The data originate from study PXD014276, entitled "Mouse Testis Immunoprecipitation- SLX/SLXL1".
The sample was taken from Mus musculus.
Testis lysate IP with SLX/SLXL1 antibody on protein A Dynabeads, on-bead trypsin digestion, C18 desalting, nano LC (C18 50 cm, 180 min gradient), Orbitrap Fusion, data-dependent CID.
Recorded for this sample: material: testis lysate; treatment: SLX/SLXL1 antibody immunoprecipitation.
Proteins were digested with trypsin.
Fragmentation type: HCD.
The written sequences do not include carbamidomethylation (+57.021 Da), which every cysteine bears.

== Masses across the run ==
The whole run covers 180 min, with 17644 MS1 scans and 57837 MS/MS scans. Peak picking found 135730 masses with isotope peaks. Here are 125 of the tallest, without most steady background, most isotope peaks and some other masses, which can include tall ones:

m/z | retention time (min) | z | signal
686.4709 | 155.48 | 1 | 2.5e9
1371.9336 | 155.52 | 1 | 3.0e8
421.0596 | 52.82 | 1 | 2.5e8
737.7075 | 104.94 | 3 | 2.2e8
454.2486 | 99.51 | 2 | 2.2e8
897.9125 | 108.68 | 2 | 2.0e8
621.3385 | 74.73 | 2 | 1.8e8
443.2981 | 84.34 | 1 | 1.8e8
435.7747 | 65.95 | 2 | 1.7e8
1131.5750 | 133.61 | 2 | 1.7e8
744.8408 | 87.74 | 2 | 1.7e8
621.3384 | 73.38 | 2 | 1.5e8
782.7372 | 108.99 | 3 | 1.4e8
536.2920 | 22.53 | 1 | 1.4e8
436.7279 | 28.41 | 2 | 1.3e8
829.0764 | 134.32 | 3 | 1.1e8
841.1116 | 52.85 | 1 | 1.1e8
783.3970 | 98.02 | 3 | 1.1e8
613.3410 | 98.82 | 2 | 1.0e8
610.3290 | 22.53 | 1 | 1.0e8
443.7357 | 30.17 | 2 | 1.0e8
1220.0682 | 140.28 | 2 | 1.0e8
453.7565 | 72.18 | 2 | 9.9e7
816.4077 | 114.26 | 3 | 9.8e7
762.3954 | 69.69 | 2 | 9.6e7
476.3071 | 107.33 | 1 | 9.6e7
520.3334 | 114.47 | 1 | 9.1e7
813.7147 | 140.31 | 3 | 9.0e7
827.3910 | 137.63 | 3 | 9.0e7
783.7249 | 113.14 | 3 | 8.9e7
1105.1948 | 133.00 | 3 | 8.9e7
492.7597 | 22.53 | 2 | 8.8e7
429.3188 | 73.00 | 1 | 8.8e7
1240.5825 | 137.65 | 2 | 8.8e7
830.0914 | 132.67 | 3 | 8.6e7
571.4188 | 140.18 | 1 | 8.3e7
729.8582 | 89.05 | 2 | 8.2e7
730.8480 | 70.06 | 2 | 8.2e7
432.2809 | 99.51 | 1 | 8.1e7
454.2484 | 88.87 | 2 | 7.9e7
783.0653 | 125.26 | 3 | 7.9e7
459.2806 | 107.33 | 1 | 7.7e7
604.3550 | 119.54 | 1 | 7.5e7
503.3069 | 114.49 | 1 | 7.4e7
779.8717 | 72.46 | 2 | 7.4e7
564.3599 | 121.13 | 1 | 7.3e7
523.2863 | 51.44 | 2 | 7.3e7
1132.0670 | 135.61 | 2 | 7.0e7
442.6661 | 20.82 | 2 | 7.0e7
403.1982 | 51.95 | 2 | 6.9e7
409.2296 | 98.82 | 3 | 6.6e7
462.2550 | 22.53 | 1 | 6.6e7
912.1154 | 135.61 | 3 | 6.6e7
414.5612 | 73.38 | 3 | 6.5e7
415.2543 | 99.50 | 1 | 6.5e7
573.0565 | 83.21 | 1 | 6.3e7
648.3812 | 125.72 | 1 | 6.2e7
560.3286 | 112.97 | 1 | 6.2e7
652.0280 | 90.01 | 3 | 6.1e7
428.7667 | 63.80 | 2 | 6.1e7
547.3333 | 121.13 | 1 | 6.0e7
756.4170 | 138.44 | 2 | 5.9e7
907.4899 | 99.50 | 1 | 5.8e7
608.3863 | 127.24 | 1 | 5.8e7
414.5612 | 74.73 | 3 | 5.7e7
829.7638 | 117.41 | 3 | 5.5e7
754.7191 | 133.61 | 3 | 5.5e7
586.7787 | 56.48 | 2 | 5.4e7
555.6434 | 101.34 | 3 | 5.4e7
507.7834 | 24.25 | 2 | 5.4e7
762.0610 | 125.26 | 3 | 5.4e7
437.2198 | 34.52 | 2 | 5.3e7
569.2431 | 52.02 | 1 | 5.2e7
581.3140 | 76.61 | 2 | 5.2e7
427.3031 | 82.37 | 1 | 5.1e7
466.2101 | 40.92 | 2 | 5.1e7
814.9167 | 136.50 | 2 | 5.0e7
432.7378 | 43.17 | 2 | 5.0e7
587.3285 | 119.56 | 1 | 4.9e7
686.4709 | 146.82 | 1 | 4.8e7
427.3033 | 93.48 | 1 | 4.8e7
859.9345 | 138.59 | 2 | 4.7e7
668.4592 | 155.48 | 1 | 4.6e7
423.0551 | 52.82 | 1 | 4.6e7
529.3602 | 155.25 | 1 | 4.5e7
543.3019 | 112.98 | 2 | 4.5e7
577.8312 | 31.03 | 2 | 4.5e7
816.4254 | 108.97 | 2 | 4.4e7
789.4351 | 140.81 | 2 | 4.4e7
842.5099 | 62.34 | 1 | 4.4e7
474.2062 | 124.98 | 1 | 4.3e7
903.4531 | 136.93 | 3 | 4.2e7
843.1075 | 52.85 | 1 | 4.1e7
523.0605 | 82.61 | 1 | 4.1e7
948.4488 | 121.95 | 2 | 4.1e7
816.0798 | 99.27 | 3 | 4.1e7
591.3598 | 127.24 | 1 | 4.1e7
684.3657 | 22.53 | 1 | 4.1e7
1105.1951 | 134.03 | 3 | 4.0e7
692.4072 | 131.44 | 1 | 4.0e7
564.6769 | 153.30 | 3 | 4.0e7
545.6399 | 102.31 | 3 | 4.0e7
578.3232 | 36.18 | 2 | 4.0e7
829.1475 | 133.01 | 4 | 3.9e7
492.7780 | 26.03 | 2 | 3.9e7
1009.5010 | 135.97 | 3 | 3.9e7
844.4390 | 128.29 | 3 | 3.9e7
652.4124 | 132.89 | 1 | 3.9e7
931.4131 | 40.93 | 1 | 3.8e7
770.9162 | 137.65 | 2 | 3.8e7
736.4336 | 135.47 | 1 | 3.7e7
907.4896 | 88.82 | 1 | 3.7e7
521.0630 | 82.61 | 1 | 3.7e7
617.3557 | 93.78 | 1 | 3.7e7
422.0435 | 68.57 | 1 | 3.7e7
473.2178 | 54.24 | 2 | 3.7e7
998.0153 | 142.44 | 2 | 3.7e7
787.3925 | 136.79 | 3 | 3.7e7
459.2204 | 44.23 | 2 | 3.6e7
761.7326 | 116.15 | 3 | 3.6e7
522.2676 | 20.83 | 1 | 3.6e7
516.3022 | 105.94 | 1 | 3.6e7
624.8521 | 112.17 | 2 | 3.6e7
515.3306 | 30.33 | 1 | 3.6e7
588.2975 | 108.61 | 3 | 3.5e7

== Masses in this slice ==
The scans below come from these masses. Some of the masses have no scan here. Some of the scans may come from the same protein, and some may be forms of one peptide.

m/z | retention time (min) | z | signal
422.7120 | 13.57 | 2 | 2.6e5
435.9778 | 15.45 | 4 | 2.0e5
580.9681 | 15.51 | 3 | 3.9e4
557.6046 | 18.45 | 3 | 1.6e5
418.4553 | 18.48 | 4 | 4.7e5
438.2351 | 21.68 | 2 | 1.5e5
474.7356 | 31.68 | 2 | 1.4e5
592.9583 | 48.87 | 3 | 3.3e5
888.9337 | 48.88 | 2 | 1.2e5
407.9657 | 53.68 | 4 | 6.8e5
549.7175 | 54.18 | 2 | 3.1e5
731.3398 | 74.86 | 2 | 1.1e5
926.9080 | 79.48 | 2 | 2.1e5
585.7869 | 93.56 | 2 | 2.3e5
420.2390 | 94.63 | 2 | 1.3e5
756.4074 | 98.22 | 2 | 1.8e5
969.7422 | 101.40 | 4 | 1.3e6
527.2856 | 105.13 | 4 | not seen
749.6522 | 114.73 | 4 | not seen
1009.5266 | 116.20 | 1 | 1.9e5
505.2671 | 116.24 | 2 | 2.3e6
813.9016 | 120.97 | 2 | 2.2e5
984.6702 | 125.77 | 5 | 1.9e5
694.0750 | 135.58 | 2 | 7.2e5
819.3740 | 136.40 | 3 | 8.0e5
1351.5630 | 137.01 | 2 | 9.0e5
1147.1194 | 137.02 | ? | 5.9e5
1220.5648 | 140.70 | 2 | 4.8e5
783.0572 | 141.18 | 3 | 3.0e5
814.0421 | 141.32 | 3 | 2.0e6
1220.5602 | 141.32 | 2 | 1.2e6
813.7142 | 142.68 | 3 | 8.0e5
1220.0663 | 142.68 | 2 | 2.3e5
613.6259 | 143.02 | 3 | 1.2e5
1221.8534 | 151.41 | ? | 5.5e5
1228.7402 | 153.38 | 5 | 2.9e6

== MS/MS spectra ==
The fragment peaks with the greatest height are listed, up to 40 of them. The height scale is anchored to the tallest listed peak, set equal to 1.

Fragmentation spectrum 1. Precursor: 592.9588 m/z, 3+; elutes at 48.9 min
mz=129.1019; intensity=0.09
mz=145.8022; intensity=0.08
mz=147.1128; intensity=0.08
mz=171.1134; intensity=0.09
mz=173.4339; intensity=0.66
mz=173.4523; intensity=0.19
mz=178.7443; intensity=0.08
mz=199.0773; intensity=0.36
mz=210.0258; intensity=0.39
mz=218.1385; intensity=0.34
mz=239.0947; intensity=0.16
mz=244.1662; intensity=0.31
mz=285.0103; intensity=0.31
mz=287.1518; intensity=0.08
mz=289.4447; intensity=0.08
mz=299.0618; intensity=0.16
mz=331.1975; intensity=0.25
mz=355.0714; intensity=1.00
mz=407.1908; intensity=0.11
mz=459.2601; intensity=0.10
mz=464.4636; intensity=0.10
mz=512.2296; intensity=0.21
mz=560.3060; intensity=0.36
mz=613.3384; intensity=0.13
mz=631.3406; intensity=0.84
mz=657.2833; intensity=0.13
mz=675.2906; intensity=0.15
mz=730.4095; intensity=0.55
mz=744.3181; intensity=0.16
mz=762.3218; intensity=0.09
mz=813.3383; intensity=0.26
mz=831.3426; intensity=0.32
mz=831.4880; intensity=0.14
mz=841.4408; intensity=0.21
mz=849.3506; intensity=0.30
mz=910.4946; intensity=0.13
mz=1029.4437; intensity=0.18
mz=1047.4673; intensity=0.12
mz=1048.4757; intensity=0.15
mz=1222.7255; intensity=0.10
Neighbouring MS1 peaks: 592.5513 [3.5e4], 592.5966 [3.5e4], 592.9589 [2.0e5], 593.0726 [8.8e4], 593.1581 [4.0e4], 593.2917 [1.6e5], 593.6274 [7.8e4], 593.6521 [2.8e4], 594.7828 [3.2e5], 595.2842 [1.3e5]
Peaks accounted for: y1+ +K = 147.1128; y2+ +P = 244.1662; y3+ +S = 331.1975; y4+ +Q = 459.2601; y5+ +T = 560.3060; y6+ +A = 631.3406; y7+ +V = 730.4095; b5+ = 512.2296; b6+ +Y = 675.2906; b7+ +S = 762.3218; b8+ +S = 849.3506; b10+ +PT = 1047.4673; y1-H2O+ = 129.1019; y6-H2O+ = 613.3384; y9-H2O+ = 910.4946; b6-H2O+ = 657.2833; b7-H2O+ = 744.3181; b8-H2O+ = 831.3426; b10-H2O+ = 1029.4437; int. VA = 171.1134; b10+ isotope = 1048.4757
Shortlist: {"AAMHTYSSPTVATQSPK": "99%"}
Source protein: Probable ATP-dependent RNA helicase DDX20 (Ddx20, Q9JJY4)

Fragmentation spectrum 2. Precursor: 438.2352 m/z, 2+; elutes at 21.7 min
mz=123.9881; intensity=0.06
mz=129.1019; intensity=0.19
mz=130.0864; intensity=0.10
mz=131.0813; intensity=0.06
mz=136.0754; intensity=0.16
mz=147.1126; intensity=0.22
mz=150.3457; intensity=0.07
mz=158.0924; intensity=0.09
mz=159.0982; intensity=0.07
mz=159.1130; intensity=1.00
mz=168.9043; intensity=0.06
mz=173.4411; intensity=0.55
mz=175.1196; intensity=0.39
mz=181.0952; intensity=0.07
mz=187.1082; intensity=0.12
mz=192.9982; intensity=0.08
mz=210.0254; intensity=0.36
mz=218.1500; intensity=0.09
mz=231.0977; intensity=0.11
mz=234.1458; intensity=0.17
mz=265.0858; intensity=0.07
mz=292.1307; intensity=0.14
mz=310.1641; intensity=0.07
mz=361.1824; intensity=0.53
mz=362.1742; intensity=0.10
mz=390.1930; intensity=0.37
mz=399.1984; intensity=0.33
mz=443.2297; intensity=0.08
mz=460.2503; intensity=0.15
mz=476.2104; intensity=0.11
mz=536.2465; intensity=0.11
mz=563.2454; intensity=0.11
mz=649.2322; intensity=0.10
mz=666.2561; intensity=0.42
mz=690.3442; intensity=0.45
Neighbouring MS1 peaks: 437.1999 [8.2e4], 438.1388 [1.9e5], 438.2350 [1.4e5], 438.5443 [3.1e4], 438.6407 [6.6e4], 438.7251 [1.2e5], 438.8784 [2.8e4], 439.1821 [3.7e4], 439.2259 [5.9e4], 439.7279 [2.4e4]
Peaks accounted for: nothing assigned
Shortlist: no peptide assigned

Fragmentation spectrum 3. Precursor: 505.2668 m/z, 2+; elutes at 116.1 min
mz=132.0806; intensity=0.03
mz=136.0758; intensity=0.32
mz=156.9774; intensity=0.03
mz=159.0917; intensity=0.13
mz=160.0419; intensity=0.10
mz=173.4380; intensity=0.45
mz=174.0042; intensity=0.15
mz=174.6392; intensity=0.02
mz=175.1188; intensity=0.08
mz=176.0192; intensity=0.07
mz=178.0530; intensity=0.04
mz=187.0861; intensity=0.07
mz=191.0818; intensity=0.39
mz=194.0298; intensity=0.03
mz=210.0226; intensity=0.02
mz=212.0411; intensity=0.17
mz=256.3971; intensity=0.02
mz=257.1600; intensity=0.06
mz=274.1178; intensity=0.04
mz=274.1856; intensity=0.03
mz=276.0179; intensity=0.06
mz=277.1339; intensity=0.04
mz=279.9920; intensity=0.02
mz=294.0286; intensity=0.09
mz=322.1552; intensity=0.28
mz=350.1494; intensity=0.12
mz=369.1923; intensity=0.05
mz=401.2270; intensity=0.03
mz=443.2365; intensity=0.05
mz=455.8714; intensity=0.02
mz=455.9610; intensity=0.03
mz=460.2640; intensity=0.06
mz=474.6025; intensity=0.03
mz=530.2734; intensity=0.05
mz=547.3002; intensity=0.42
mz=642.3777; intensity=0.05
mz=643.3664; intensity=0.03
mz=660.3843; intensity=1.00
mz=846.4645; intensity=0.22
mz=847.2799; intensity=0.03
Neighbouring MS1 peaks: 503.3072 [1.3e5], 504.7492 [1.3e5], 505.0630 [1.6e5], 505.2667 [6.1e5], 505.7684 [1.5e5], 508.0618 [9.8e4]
Peaks accounted for: y1+ +R = 175.1188; y2+ +V = 274.1856; y3+ +W = 460.2640; y4+ +S = 547.3002; y5+ +I = 660.3843; y6+ +W = 846.4645; b2+ +YW = 350.1494; y2-NH3+ = 257.1600; y3-NH3+ = 443.2365; y4-NH3+ = 530.2734; y5-H2O+ = 642.3777; y5-NH3+ = 643.3664; a2+ = 322.1552; int. SW = 274.1178; Imm-Y = 136.0758; Imm-W = 159.0917
Shortlist: {"YWISWVR": "99%"}
Source protein: a variant or close relative of Immunoglobulin heavy variable 4-1 (Ighv4-1, A0A075B5R5)

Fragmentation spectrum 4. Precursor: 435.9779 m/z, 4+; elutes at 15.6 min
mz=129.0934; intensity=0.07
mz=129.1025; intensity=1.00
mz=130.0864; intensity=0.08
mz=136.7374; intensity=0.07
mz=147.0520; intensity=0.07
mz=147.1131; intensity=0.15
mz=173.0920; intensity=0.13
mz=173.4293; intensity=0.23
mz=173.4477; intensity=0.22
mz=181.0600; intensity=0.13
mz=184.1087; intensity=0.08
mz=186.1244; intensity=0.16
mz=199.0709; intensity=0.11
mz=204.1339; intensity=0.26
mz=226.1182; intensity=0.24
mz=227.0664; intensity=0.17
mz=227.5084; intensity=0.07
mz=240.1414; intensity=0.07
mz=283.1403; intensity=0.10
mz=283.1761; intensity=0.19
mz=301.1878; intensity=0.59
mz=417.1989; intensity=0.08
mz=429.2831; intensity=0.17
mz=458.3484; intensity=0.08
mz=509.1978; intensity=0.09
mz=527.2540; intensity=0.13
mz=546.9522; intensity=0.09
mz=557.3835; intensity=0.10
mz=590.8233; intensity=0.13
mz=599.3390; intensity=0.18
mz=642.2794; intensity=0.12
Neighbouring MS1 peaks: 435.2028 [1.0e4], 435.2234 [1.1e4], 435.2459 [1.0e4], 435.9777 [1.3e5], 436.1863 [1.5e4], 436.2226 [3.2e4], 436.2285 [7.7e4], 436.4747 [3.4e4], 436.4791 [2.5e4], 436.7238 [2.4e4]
Peaks accounted for: y1+ +K = 147.1131; y2+ +G = 204.1339; y3+ +P = 301.1878; y4+ +K = 429.2831; y5+ +K = 557.3835; y11++ = 599.3390; y1-H2O+ = 129.1025; y1-NH3+ = 130.0864; y2-H2O+ = 186.1244; y3-H2O+ = 283.1761; y11-NH3++ = 590.8233; b2-H2O+ = 227.0664
Shortlist: {"EDGNKPGKEDNKKPGK": "90%"}
Source protein: Immunoglobulin G-binding protein A (spa, P38507, Staphylococcus aureus), a common contaminant

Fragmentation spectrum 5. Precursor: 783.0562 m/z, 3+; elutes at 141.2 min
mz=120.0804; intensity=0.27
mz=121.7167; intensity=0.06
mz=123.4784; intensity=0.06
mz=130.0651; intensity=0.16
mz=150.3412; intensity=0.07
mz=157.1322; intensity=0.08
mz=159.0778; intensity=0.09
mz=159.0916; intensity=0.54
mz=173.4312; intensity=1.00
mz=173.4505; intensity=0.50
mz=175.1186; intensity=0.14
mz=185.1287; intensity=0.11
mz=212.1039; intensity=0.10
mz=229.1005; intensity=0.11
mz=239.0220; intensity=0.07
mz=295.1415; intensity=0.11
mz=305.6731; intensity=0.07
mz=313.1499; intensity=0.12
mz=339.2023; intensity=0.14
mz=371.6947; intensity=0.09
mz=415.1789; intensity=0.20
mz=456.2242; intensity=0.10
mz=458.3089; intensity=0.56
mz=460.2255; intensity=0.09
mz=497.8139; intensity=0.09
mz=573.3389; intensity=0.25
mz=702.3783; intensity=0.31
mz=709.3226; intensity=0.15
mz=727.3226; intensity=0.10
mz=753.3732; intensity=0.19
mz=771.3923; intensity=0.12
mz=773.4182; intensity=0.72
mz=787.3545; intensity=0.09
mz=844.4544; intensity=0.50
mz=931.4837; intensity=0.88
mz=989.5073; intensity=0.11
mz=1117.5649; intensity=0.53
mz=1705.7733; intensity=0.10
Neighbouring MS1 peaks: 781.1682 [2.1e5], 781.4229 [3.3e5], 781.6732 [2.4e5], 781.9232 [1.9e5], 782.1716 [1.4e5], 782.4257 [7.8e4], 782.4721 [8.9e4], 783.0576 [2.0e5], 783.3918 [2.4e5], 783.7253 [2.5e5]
Peaks accounted for: y1+ +R = 175.1186; y4+ +GLI = 458.3089; y5+ +D = 573.3389; y6+ +E = 702.3783; y7+ +A = 773.4182; y8+ +A = 844.4544; y9+ +S = 931.4837; y10+ +W = 1117.5649; b2+ +IA = 185.1287; b7+ = 771.3923; b4-H2O+ = 339.2023; b7-H2O+ = 753.3732; a2+ = 157.1322; int. SA = 159.0778; int. PN = 212.1039; int. PM = 229.1005; int. PNT-H2O = 295.1415; int. PNT = 313.1499; int. PMW = 415.1789; int. PMWPNT = 727.3226; Imm-F = 120.0804; Imm-W = 159.0916
Shortlist: {"IATAPMWPNTFWSAAEDGLIR": "99%"}
Source protein: WD and tetratricopeptide repeats protein 1 (Wdtc1, Q80ZK9)

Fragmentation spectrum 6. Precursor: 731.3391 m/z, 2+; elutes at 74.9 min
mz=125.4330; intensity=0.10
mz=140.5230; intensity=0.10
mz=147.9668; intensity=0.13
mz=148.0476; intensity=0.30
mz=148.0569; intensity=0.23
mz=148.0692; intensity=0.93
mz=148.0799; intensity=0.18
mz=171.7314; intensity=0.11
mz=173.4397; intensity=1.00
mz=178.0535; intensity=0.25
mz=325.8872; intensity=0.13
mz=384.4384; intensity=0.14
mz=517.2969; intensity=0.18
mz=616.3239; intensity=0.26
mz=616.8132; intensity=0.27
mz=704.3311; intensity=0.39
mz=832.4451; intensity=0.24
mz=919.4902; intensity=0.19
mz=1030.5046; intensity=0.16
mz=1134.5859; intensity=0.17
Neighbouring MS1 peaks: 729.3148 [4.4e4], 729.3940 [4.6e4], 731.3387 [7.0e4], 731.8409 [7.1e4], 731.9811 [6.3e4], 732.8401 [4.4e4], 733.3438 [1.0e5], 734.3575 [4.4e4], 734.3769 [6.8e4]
Peaks accounted for: y9+ = 919.4902; y11+ +SQ = 1134.5859; y12++ +P = 616.3239
Shortlist: {"DDPSQSTN[+0.9840]VLGEAK": "80%"}
Source protein: Immunoglobulin G-binding protein A (spa, P38507, Staphylococcus aureus), a common contaminant, if the peptide is right

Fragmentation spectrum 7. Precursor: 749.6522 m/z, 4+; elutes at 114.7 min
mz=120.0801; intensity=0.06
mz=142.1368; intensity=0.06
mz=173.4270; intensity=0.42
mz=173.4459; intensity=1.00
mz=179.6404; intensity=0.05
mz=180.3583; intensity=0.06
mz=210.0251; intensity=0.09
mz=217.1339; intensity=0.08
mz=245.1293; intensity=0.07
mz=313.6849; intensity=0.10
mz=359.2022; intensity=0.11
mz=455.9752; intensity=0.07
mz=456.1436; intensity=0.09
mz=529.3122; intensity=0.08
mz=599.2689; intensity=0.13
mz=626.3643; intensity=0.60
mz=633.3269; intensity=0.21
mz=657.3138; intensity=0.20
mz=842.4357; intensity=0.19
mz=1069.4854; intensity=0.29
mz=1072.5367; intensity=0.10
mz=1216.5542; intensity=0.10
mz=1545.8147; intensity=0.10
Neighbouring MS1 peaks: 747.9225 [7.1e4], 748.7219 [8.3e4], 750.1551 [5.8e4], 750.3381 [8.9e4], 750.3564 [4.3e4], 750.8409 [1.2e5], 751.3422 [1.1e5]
Peaks accounted for: y3+ +PSR = 359.2022; y5+ +GL = 529.3122; y6+ +P = 626.3643; y6++ = 313.6849; b16+ = 1545.8147; b22++ = 1072.5367; y2-NH3+ = 245.1293; int. PISEGD = 599.2689
Shortlist: {"TSGLVVESGHGVSHVVPISEGDLLPGLPSR": "60%"}
Source protein: Actin-like protein 7B (Actl7b, Q9QY83), if the peptide is right

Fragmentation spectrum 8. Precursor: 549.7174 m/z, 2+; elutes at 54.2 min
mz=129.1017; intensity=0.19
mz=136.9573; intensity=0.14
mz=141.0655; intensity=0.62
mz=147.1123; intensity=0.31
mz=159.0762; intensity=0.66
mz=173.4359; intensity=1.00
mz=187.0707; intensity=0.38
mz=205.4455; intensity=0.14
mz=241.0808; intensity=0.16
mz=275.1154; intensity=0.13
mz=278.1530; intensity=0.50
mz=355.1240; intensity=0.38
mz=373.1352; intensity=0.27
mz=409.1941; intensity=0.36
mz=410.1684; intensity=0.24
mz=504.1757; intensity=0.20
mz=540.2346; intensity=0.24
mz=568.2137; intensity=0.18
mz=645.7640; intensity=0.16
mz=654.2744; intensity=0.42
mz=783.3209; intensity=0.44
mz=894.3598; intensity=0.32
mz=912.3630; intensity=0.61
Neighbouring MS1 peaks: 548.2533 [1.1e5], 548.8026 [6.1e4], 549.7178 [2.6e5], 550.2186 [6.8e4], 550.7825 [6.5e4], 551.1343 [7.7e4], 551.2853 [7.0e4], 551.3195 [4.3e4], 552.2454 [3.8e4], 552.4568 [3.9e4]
Peaks accounted for: y1+ +K = 147.1123; y2+ +M = 278.1530; y3+ +M = 409.1941; y4+ +M = 540.2346; y5+ +N = 654.2744; y6+ +E = 783.3209; y7+ +E = 912.3630; b2+ +GE = 187.0707; y1-H2O+ = 129.1017; y7-H2O+ = 894.3598; a2+ = 159.0762; int. EEN-H2O = 355.1240; int. EEN = 373.1352; int. EENM = 504.1757
Shortlist: {"GEEENMMMK": "99%"}
Source protein: Probable ATP-dependent RNA helicase DDX20 (Ddx20, Q9JJY4)

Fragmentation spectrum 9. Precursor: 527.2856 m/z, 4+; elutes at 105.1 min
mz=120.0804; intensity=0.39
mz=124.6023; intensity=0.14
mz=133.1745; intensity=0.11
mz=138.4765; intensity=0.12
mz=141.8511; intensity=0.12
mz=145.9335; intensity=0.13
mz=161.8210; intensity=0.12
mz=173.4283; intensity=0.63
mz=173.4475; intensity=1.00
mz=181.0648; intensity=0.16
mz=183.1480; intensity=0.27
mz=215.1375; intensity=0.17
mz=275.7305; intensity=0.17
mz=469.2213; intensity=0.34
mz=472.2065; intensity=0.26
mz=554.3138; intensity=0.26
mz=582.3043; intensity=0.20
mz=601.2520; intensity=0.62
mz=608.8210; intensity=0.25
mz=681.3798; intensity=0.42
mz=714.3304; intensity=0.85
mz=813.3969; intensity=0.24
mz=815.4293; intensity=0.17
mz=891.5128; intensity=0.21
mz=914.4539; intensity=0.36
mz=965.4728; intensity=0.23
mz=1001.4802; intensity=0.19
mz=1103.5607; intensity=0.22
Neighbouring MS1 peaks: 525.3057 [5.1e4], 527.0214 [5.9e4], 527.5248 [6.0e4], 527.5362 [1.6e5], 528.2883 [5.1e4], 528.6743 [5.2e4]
Peaks accounted for: y3+ +CHR = 472.2065; y4+ +E = 601.2520; y5+ +I = 714.3304; y6+ +V = 813.3969; y7+ +T = 914.4539; y8+ +S = 1001.4802; b4+ = 469.2213; b5+ +I = 582.3043; b6+ +V = 681.3798; b8+ +PI = 891.5128; int. LT = 215.1375; Imm-F = 120.0804
Shortlist: {"FPSHIVPILTSTVIECHR": "99%"}
Source protein: WD repeat-containing protein 19 (Wdr19, Q3UGF1)

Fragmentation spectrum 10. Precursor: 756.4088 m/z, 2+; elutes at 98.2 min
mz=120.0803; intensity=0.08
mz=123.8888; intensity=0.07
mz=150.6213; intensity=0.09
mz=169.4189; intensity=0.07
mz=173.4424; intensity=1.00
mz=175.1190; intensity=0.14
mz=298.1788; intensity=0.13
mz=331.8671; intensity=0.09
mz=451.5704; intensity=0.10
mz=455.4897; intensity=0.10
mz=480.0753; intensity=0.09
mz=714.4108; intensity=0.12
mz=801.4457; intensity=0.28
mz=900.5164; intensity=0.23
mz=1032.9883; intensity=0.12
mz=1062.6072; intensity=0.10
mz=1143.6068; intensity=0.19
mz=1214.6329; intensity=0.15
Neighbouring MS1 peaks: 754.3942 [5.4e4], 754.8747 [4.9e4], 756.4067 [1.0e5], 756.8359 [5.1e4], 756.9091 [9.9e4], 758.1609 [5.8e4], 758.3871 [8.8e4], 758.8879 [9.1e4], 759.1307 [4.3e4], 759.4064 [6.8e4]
Peaks accounted for: y1+ +R = 175.1190; y6+ = 714.4108; y7+ +S = 801.4457; y8+ +V = 900.5164; y10+ +NE = 1143.6068; y11+ +A = 1214.6329; b3+ +SPL = 298.1788
Shortlist: {"SPLANEVSPETVLR": "90%"}
Source protein: Interferon-inducible GTPase 5 (Irgc, Q8C262)

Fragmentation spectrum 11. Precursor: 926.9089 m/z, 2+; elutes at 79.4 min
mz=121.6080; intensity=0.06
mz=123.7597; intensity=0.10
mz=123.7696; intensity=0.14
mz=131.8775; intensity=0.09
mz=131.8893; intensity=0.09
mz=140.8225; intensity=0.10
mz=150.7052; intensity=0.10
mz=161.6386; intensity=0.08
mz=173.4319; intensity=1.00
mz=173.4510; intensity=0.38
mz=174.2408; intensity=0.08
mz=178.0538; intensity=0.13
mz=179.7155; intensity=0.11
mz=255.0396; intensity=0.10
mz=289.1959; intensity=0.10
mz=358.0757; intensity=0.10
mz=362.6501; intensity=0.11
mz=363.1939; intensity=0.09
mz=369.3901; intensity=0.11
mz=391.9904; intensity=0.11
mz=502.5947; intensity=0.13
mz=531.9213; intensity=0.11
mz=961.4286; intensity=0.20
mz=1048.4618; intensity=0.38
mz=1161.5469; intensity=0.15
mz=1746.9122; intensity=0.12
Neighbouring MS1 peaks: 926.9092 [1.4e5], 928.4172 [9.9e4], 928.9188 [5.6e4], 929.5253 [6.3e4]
Peaks accounted for: y8+ = 961.4286; y9+ +S = 1048.4618; y10+ +I = 1161.5469
Shortlist: {"GFPTECISGNMNQNQR": "60%"}
Source protein: Probable ATP-dependent RNA helicase DDX20 (Ddx20, Q9JJY4), if the peptide is right

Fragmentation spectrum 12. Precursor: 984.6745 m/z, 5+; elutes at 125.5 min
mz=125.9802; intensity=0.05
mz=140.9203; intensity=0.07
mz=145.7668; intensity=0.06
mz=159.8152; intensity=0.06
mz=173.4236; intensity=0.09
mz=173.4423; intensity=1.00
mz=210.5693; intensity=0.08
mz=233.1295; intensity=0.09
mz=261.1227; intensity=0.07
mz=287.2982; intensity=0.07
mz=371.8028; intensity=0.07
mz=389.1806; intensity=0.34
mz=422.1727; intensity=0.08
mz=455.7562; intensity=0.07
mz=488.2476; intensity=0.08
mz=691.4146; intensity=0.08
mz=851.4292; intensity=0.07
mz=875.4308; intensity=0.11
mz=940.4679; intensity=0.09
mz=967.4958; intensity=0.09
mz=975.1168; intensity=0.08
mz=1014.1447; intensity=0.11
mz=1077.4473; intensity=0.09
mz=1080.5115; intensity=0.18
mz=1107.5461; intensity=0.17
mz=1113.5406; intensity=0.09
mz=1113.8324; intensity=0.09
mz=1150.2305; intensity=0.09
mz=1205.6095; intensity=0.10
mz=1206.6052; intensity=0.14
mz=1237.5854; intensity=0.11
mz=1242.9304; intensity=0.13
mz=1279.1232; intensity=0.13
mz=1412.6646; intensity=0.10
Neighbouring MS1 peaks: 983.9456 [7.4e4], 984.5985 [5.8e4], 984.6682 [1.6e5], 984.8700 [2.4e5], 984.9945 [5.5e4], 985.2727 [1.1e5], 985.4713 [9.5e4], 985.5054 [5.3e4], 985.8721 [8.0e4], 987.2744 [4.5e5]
Peaks accounted for: nothing assigned
Shortlist: not identified

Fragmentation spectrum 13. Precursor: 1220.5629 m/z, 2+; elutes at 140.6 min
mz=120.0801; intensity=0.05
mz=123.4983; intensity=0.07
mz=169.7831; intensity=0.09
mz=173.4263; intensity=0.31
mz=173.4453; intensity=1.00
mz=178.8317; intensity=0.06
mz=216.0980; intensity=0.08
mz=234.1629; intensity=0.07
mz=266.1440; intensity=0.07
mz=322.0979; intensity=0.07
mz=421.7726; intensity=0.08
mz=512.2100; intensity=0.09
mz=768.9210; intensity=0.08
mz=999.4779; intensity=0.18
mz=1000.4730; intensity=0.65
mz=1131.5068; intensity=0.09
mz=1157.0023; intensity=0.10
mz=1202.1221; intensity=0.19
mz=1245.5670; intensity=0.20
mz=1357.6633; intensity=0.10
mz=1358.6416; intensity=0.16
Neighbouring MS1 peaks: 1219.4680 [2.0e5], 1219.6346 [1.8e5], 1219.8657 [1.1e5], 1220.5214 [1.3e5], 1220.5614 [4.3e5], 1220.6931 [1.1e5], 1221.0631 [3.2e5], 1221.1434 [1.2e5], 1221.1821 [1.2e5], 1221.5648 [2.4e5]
Peaks accounted for: y8+ = 1000.4730; y9+ +M = 1131.5068; y10+ +N = 1245.5670; y11+ +L = 1358.6416; b5-H2O+ = 512.2100; a2+ = 216.0980; Imm-F = 120.0801
Shortlist: {"DQQSAFYEILNMPN[+0.9840]LNEEQR": "25%", "DQQSAFYEILNMPNLN[+0.9840]EEQR": "25%", "DQQSAFYEILNMPNLNEEQ[+0.9840]R": "5%"}
The fragments leave the site open.
Source protein: Immunoglobulin G-binding protein A (spa, P38507, Staphylococcus aureus), a common contaminant, if the peptide is right

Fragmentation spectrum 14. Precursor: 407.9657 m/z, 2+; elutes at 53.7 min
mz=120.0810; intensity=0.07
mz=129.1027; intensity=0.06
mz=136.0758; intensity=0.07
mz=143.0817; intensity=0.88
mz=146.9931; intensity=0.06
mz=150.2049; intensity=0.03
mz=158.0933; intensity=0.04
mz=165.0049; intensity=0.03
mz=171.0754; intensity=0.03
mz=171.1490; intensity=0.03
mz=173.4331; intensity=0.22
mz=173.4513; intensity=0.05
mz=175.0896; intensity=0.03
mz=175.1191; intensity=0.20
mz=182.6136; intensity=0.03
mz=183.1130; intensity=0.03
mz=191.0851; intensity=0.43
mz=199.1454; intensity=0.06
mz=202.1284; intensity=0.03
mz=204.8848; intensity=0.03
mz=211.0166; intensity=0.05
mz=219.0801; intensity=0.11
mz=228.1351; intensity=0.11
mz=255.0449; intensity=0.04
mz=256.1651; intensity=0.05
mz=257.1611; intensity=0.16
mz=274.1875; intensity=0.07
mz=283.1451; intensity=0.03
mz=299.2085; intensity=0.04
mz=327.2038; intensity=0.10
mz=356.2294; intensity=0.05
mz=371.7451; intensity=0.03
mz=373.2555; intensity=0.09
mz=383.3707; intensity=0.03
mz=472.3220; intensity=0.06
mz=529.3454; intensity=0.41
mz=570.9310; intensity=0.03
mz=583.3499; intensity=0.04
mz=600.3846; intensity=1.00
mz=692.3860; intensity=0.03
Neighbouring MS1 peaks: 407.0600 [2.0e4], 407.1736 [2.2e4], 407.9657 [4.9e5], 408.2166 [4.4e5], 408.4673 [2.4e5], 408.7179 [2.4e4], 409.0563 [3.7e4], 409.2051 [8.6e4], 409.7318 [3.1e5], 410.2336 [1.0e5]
Peaks accounted for: nothing assigned
Shortlist: none found

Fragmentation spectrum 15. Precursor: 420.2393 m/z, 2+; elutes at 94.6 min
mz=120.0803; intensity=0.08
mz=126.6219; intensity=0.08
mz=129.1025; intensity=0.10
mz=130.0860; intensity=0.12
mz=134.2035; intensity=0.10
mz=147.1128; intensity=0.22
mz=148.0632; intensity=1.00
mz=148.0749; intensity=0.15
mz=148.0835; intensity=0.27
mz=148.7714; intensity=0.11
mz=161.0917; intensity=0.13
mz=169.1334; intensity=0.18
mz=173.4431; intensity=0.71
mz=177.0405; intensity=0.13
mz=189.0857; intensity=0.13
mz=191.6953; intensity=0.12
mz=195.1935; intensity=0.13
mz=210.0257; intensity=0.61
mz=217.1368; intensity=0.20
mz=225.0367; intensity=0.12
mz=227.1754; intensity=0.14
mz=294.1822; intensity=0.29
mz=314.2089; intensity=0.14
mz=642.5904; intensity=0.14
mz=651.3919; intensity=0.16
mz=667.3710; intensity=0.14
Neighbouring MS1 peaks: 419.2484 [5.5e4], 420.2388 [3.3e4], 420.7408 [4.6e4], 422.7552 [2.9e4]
Peaks accounted for: y1+ +K = 147.1128; y2+ +F = 294.1822; y5+ +ILM = 651.3919; b2+ +TS = 189.0857; y1-H2O+ = 129.1025; y1-NH3+ = 130.0860; a2+ = 161.0917; Imm-F = 120.0803
Shortlist: {"TSILMFK": "50%"}
Source protein: Serine/threonine-protein kinase RIO1 (Riok1, Q922Q2), if the peptide is right

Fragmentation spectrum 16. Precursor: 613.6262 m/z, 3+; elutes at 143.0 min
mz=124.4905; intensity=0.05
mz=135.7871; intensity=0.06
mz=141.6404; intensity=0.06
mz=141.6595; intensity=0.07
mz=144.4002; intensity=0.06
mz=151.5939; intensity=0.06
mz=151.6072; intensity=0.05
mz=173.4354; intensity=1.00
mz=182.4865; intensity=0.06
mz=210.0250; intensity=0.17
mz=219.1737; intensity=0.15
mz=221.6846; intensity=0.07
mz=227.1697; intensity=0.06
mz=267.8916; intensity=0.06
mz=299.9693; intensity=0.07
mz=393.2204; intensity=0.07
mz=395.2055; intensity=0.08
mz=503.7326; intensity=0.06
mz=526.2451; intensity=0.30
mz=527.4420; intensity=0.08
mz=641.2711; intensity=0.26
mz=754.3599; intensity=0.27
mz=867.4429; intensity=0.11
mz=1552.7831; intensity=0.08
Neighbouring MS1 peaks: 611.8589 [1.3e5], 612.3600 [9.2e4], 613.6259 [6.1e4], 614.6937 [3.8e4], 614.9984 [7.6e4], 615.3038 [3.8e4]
Peaks accounted for: y3+ +GYR = 395.2055; y4+ +M = 526.2451; y5+ +D = 641.2711; y6+ +L = 754.3599; y7+ +L = 867.4429
Shortlist: {"MNANPLEAMLLDMGYR": "90%"}
Source protein: WD and tetratricopeptide repeats protein 1 (Wdtc1, Q80ZK9)

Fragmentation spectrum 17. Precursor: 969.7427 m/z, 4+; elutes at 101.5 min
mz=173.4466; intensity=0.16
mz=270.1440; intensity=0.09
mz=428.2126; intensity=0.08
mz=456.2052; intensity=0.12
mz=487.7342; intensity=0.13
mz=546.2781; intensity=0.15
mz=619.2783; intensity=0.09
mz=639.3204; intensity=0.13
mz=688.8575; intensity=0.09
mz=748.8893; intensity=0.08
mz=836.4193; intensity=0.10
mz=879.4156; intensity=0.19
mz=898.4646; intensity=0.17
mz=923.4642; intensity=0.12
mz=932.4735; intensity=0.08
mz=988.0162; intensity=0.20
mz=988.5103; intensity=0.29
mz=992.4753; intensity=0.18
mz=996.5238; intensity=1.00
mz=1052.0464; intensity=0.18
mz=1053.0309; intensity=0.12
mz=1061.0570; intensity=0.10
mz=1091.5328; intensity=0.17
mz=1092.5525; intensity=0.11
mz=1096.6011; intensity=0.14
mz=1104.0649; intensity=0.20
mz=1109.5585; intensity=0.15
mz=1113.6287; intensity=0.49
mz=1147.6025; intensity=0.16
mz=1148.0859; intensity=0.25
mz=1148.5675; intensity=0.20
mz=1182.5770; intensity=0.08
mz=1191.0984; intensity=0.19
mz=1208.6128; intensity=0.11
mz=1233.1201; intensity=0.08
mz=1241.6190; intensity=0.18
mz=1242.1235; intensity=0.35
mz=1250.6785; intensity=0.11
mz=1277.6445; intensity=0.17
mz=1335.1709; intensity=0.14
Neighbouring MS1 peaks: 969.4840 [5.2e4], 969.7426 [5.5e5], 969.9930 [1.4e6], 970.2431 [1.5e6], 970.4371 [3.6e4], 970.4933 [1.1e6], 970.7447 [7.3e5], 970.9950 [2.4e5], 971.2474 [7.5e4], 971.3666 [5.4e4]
Peaks accounted for: nothing assigned
Shortlist: no reliable match

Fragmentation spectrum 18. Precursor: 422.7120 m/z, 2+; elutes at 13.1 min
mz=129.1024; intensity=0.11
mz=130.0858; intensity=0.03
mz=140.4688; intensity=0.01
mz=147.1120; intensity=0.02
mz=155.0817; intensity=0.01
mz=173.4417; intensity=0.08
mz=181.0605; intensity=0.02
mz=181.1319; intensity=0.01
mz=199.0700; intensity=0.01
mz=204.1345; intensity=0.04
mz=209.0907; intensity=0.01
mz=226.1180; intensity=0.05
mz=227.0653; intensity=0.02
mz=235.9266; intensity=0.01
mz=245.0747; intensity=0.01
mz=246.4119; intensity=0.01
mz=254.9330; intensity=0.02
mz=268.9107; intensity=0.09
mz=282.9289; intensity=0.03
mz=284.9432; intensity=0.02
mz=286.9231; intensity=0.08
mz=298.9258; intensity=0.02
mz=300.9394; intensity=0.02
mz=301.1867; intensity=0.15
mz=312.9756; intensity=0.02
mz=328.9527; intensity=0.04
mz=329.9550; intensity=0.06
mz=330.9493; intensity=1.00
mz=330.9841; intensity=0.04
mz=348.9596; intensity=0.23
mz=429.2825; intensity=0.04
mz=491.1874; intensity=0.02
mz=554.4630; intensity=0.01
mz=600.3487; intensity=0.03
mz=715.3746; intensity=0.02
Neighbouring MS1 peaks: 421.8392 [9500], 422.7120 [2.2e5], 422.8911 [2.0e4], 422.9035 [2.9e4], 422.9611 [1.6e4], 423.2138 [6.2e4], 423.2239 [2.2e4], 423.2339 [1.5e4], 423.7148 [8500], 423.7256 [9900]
Against scan 4, this peptide measures about 896.47 Da lighter. The peaks in common include scan 4's y1+, y2+, y3+ and y4+.
Peaks accounted for: y1+ +K = 147.1120; y2+ +G = 204.1345; y3+ +P = 301.1867; y4+ +K = 429.2825; y6+ +GN = 600.3487; y7+ +D = 715.3746; b2+ +ED = 245.0747; y1-H2O+ = 129.1024; y1-NH3+ = 130.0858; b2-H2O+ = 227.0653
Shortlist: {"EDGNKPGK": "99%"}
Source protein: Immunoglobulin G-binding protein A (spa, P38507, Staphylococcus aureus), a common contaminant

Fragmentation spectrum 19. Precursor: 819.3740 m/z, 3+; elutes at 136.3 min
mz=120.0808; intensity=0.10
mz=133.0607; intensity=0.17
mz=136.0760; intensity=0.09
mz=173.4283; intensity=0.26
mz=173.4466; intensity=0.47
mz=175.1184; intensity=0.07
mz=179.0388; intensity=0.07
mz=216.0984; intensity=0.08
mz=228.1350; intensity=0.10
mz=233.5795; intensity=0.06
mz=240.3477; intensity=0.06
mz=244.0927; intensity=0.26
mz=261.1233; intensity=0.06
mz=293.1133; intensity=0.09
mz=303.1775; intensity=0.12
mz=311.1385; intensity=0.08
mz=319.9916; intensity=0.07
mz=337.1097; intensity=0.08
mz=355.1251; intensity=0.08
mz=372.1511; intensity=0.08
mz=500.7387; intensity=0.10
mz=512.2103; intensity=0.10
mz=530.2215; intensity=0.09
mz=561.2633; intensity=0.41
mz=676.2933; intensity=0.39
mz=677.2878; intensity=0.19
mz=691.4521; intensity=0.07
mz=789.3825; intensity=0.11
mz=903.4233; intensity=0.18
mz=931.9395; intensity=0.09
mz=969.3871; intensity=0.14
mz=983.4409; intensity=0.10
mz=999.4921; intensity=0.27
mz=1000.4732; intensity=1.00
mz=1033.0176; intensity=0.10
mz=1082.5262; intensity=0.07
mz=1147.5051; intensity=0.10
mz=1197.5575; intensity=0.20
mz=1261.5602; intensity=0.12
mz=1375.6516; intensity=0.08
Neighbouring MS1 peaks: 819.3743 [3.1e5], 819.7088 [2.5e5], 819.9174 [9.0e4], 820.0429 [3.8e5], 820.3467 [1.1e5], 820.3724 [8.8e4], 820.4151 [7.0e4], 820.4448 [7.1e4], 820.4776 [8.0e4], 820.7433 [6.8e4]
Peaks accounted for: y1+ +R = 175.1184; y2+ +Q = 303.1775; y4+ +EE = 561.2633; y5+ +N[+0.9840] = 676.2933; y6+ +L = 789.3825; y7+ +N = 903.4233; y8+ +P = 1000.4732; y8++ = 500.7387; y9+ +M[+15.9949] = 1147.5051; y10+ +N = 1261.5602; b2+ +DQ = 244.0927; b3+ +Q = 372.1511; b5+ +SA = 530.2215; b6+ +F = 677.2878; b8+ +YE = 969.3871; y8-NH3+ = 983.4409; y10-CH4SO+ = 1197.5575; b3-NH3+ = 355.1251; b5-H2O+ = 512.2103; a2+ = 216.0984; int. LN = 228.1350; int. YE = 293.1133; int. FY = 311.1385; Imm-F = 120.0808; Imm-Y = 136.0760
Shortlist: {"DQQSAFYEILNM[+15.9949]PNLN[+0.9840]EEQR": "99%"}
Source protein: Immunoglobulin G-binding protein A (spa, P38507, Staphylococcus aureus), a common contaminant

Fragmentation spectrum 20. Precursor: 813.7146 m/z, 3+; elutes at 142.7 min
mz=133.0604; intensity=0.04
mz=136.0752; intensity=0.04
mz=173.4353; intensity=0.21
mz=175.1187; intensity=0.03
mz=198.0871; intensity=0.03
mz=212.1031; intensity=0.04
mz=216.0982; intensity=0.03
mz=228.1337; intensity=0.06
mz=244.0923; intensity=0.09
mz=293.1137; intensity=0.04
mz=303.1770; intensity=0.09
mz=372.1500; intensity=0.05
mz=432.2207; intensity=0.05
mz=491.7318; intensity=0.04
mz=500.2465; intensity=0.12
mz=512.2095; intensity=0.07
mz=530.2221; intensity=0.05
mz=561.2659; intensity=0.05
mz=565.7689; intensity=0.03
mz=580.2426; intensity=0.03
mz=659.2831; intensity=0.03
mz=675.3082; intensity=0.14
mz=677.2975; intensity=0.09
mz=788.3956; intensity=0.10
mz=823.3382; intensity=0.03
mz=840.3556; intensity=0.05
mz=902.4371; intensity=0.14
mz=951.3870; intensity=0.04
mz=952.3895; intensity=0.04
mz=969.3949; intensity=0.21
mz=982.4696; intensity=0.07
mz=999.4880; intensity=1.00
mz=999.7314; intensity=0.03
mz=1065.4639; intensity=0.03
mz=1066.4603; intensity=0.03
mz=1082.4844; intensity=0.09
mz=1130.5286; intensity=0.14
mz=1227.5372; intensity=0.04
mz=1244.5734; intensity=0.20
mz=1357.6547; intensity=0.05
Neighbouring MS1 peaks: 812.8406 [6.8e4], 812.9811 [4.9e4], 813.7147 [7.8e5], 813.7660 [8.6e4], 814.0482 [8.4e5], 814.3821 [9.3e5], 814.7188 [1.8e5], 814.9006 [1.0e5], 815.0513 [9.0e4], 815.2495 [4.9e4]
Against scan 19, the neutral mass is about 16.98 Da lighter. The peaks in common include that scan's b2+, b3+, b5+, b6+, b8+, y1+, y2+ and y4+. Moved by the same mass: scan 19's y9+ to 1130.5286, y10+ to 1244.5734.
Peaks accounted for: y1+ +R = 175.1187; y2+ +Q = 303.1770; y3+ +E = 432.2207; y4+ +E = 561.2659; y5+ +N = 675.3082; y6+ +L = 788.3956; y7+ +N = 902.4371; y8+ +P = 999.4880; y8++ = 500.2465; y9+ +M = 1130.5286; y9++ = 565.7689; y10+ +N = 1244.5734; y11+ +L = 1357.6547; b2+ +DQ = 244.0923; b3+ +Q = 372.1500; b5+ +SA = 530.2221; b6+ +F = 677.2975; b7+ +Y = 840.3556; b8+ +E = 969.3949; b9+ +I = 1082.4844; y8-NH3+ = 982.4696; y8-NH3++ = 491.7318; y10-NH3+ = 1227.5372; b5-H2O+ = 512.2095; b6-H2O+ = 659.2831; b7-NH3+ = 823.3382; b8-H2O+ = 951.3870; b9-NH3+ = 1065.4639; a2+ = 216.0982; int. PN = 212.1031; int. LN = 228.1337; int. YE = 293.1137; Imm-Y = 136.0752; b8-H2O+ isotope = 952.3895; b9-NH3+ isotope = 1066.4603
Shortlist: {"DQQSAFYEILNMPNLNEEQR": "99%"}
Source protein: Immunoglobulin G-binding protein A (spa, P38507, Staphylococcus aureus), a common contaminant

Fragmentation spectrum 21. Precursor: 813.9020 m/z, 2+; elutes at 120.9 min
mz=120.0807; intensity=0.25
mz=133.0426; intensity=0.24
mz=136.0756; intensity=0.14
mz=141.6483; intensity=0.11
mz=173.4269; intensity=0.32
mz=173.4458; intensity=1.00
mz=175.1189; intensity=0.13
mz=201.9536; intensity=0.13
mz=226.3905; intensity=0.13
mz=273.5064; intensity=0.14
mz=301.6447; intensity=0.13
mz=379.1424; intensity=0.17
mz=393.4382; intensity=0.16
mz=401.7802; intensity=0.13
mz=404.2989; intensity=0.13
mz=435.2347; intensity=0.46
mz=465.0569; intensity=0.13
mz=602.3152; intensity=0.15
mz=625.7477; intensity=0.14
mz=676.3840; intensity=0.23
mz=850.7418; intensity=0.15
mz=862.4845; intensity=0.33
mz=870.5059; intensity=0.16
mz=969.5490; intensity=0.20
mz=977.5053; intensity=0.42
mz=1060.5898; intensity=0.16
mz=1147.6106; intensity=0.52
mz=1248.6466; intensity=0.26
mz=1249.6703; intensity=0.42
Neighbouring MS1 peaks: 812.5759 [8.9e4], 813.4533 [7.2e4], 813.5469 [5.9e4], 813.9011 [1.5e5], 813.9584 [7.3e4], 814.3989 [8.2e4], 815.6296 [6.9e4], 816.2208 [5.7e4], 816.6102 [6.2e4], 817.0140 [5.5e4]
Peaks accounted for: y1+ +R = 175.1189; y3+ +PY = 435.2347; y5+ +LQ = 676.3840; y7+ +SV = 862.4845; y8+ +D = 977.5053; y10+ +GL = 1147.6106; y11+ +T = 1248.6466; b3+ +AFC = 379.1424; Imm-F = 120.0807; Imm-C(cam) = 133.0426; Imm-Y = 136.0756
Shortlist: {"AFCTGLDSVLQPYR": "99%"}
Source protein: Gamma-tubulin complex component 4 (Tubgcp4, Q9D4F8)

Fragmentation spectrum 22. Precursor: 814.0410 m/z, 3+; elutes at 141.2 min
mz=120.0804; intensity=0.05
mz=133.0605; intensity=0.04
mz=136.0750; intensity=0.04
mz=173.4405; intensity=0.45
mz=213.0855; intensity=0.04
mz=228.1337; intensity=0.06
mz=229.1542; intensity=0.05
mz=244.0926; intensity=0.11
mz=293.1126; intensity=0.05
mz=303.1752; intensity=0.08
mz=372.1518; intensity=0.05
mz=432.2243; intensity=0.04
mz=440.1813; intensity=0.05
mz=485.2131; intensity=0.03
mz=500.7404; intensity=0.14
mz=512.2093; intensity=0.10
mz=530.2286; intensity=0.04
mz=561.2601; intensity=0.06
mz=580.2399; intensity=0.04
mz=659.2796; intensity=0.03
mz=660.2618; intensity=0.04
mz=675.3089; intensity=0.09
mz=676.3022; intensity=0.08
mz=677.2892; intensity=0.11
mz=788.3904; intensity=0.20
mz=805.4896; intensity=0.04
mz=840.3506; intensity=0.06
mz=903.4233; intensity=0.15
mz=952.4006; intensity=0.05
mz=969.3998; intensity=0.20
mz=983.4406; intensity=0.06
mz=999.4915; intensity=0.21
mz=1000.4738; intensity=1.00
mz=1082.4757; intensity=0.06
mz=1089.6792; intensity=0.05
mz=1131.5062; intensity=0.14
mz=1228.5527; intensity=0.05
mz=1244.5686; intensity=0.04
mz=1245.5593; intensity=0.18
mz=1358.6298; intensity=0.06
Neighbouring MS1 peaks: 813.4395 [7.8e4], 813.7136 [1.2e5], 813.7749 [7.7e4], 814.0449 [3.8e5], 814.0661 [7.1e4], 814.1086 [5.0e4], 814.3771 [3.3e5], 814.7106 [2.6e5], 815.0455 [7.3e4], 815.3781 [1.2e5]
Relative to scan 20, the neutral mass is about 0.98 Da heavier. Shared peaks include that scan's b7+, b8+, b9+, y2+, y3+, y4+, y5+ and y6+. Shifted by that mass, divided by the ion's charge: that scan's y7+ to 903.4233, y8+ to 1000.4738, y8++ to 500.7404, y9+ to 1131.5062, y10+ to 1245.5593.
Peaks accounted for: y2+ +QR = 303.1752; y3+ +E = 432.2243; y4+ +E = 561.2601; y5+ +N = 675.3089; y6+ +L = 788.3904; y7+ +N[+0.9840] = 903.4233; y8+ +P = 1000.4738; y8++ = 500.7404; y9+ +M = 1131.5062; y10+ +N = 1245.5593; y11+ +L = 1358.6298; b2+ +DQ = 244.0926; b3+ +Q = 372.1518; b5+ +SA = 530.2286; b6+ +F = 677.2892; b7+ +Y = 840.3506; b8+ +E = 969.3998; b9+ +I = 1082.4757; y8-NH3+ = 983.4406; b5-H2O+ = 512.2093; b6-H2O+ = 659.2796; b6-NH3+ = 660.2618; int. PN[+0.9840] = 213.0855; int. LN = 228.1337; int. YE = 293.1126; int. FYE = 440.1813; Imm-F = 120.0804; Imm-Y = 136.0750
Shortlist: {"DQQSAFYEILNMPN[+0.9840]LNEEQR": "98%"}
Source protein: Immunoglobulin G-binding protein A (spa, P38507, Staphylococcus aureus), a common contaminant

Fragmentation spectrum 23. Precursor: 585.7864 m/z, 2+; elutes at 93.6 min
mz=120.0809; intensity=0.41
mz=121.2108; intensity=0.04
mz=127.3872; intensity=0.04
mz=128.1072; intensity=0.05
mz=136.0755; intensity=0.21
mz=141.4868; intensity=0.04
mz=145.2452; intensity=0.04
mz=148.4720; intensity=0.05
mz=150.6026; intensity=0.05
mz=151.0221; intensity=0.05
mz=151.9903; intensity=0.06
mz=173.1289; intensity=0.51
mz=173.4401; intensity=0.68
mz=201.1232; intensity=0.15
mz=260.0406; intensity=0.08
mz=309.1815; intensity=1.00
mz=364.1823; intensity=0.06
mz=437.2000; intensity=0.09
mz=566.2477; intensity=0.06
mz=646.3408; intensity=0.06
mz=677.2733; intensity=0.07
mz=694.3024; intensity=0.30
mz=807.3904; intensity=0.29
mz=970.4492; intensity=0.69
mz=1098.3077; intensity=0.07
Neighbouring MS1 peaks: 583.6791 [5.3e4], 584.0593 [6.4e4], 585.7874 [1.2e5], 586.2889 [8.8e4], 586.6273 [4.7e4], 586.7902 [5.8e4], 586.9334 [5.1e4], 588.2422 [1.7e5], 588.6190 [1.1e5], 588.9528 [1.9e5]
Peaks accounted for: y3+ +MMR = 437.2000; y4+ +E = 566.2477; y5+ +Q = 694.3024; y6+ +L = 807.3904; y7+ +Y = 970.4492; b2+ +TV = 201.1232; y5-NH3+ = 677.2733; a2+ = 173.1289; Imm-Y = 136.0755
Shortlist: {"TVYLQEMMR": "99%"}
Source protein: Probable ATP-dependent RNA helicase DDX20 (Ddx20, Q9JJY4)

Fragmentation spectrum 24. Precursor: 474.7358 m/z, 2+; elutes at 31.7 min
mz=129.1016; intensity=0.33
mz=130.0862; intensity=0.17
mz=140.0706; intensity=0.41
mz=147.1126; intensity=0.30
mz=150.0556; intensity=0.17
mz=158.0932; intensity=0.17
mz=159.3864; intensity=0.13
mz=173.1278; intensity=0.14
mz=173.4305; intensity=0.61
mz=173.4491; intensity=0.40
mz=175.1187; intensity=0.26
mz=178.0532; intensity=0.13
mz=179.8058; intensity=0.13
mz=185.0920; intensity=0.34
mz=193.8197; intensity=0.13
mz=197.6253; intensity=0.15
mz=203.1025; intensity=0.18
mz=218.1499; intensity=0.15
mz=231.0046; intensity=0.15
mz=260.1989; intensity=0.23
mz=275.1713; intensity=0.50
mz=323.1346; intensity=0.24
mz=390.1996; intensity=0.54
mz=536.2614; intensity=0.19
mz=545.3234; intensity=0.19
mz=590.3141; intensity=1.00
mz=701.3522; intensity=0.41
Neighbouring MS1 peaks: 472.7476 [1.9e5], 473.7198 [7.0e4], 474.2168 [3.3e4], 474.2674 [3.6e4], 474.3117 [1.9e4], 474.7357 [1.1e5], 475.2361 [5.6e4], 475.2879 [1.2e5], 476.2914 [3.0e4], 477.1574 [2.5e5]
Peaks accounted for: y1+ +K = 147.1126; y2+ +A = 218.1499; y3+ +G = 275.1713; y4+ +D = 390.1996; y6+ +SL = 590.3141; y1-H2O+ = 129.1016; y1-NH3+ = 130.0862; y7-NH3+ = 701.3522; a2+ = 203.1025
Shortlist: {"ETQSLDGAK": "99%"}
Source protein: WD repeat-containing protein 19 (Wdr19, Q3UGF1)

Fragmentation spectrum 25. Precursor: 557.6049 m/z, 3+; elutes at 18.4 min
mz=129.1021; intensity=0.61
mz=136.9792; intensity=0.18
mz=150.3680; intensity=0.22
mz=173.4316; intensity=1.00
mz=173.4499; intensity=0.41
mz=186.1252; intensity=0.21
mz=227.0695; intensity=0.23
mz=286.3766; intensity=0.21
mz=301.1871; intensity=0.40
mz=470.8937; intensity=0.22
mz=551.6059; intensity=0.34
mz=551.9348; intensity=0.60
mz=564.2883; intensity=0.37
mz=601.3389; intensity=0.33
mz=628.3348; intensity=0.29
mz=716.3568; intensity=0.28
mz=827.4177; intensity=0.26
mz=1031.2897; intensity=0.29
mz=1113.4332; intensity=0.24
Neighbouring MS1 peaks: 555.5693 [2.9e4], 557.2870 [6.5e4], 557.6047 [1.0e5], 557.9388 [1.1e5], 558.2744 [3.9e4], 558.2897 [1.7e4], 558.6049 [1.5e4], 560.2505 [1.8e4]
Peaks accounted for: y3+ +PGK = 301.1871; y7+ = 716.3568; y11++ = 564.2883; y12++ +K = 628.3348; y1-H2O+ = 129.1021; y2-H2O+ = 186.1252; b2-H2O+ = 227.0695; prec-H2O+++ = 551.6059
Shortlist: {"EDGNKPGKEDGN[+0.9840]KPGK": "85%"}
Source protein: Immunoglobulin G-binding protein A (spa, P38507, Staphylococcus aureus), a common contaminant

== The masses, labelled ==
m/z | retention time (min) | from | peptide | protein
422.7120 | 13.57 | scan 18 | EDGNKPGK | spa of Staphylococcus aureus, a contaminant
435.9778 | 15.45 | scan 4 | EDGNKPGKEDNKKPGK | spa of Staphylococcus aureus, a contaminant
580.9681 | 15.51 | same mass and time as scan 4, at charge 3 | EDGNKPGKEDNKKPGK | spa of Staphylococcus aureus, a contaminant
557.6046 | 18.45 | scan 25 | EDGNKPGKEDGN[+0.9840]KPGK | spa of Staphylococcus aureus, a contaminant
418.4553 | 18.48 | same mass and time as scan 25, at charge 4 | EDGNKPGKEDGN[+0.9840]KPGK | spa of Staphylococcus aureus, a contaminant
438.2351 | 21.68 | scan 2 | unknown | -
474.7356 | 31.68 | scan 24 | ETQSLDGAK | Wdr19
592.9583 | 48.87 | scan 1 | AAMHTYSSPTVATQSPK | Ddx20
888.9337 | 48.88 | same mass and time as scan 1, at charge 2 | AAMHTYSSPTVATQSPK | Ddx20
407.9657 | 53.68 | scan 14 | unknown | -
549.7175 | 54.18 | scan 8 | GEEENMMMK | Ddx20
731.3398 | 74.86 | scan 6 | DDPSQSTN[+0.9840]VLGEAK (uncertain) | spa of Staphylococcus aureus, a contaminant, if the peptide is right
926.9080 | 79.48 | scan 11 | GFPTECISGNMNQNQR (uncertain) | Ddx20, if the peptide is right
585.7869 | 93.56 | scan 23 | TVYLQEMMR | Ddx20
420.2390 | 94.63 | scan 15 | TSILMFK (uncertain) | Riok1, if the peptide is right
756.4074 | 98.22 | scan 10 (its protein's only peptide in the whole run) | SPLANEVSPETVLR | Irgc (rests on one peptide)
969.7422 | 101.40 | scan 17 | unknown | -
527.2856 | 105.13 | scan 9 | FPSHIVPILTSTVIECHR | Wdr19
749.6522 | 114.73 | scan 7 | TSGLVVESGHGVSHVVPISEGDLLPGLPSR (uncertain) | Actl7b, if the peptide is right
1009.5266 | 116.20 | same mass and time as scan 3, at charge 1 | YWISWVR | a variant or close relative of Ighv4-1
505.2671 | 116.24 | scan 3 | YWISWVR | a variant or close relative of Ighv4-1
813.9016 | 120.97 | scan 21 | AFCTGLDSVLQPYR | Tubgcp4
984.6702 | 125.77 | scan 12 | unknown | -
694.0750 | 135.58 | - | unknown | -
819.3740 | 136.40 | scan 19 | DQQSAFYEILNM[+15.9949]PNLN[+0.9840]EEQR | spa of Staphylococcus aureus, a contaminant
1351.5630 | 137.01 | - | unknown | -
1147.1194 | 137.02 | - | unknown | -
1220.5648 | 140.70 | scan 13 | DQQSAFYEILNMPN[+0.9840]LNEEQR (only a guess) | spa of Staphylococcus aureus, a contaminant, if the peptide is right
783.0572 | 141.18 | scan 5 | IATAPMWPNTFWSAAEDGLIR | Wdtc1
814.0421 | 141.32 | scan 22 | DQQSAFYEILNMPN[+0.9840]LNEEQR | spa of Staphylococcus aureus, a contaminant
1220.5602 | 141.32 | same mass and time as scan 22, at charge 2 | DQQSAFYEILNMPN[+0.9840]LNEEQR | spa of Staphylococcus aureus, a contaminant
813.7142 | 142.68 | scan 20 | DQQSAFYEILNMPNLNEEQR | spa of Staphylococcus aureus, a contaminant
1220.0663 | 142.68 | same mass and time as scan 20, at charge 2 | DQQSAFYEILNMPNLNEEQR | spa of Staphylococcus aureus, a contaminant
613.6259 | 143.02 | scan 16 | MNANPLEAMLLDMGYR | Wdtc1
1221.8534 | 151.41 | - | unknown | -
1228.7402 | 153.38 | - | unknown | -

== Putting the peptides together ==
- Scans 1, 8 and 23: 3 peptides of Probable ATP-dependent RNA helicase DDX20 (Ddx20, Q9JJY4). These scans cover residues 417-425, 458-474 and 814-822 of its 825 residues. Scan 11 may belong here too.
- Scans 4, 18, 19, 20, 22 and 25: 4 peptides of Immunoglobulin G-binding protein A (spa, P38507, Staphylococcus aureus), a common contaminant. These scans cover residues 103-122 and 337-360 of its 508 residues. Scans 6 and 13 may belong here too.
- Scans 5 and 16: 2 peptides of WD and tetratricopeptide repeats protein 1 (Wdtc1, Q80ZK9). These scans cover residues 140-160 and 635-650 of its 677 residues.
- Scans 9 and 24: 2 peptides of WD repeat-containing protein 19 (Wdr19, Q3UGF1). These scans cover residues 947-955 and 1186-1203 of its 1341 residues.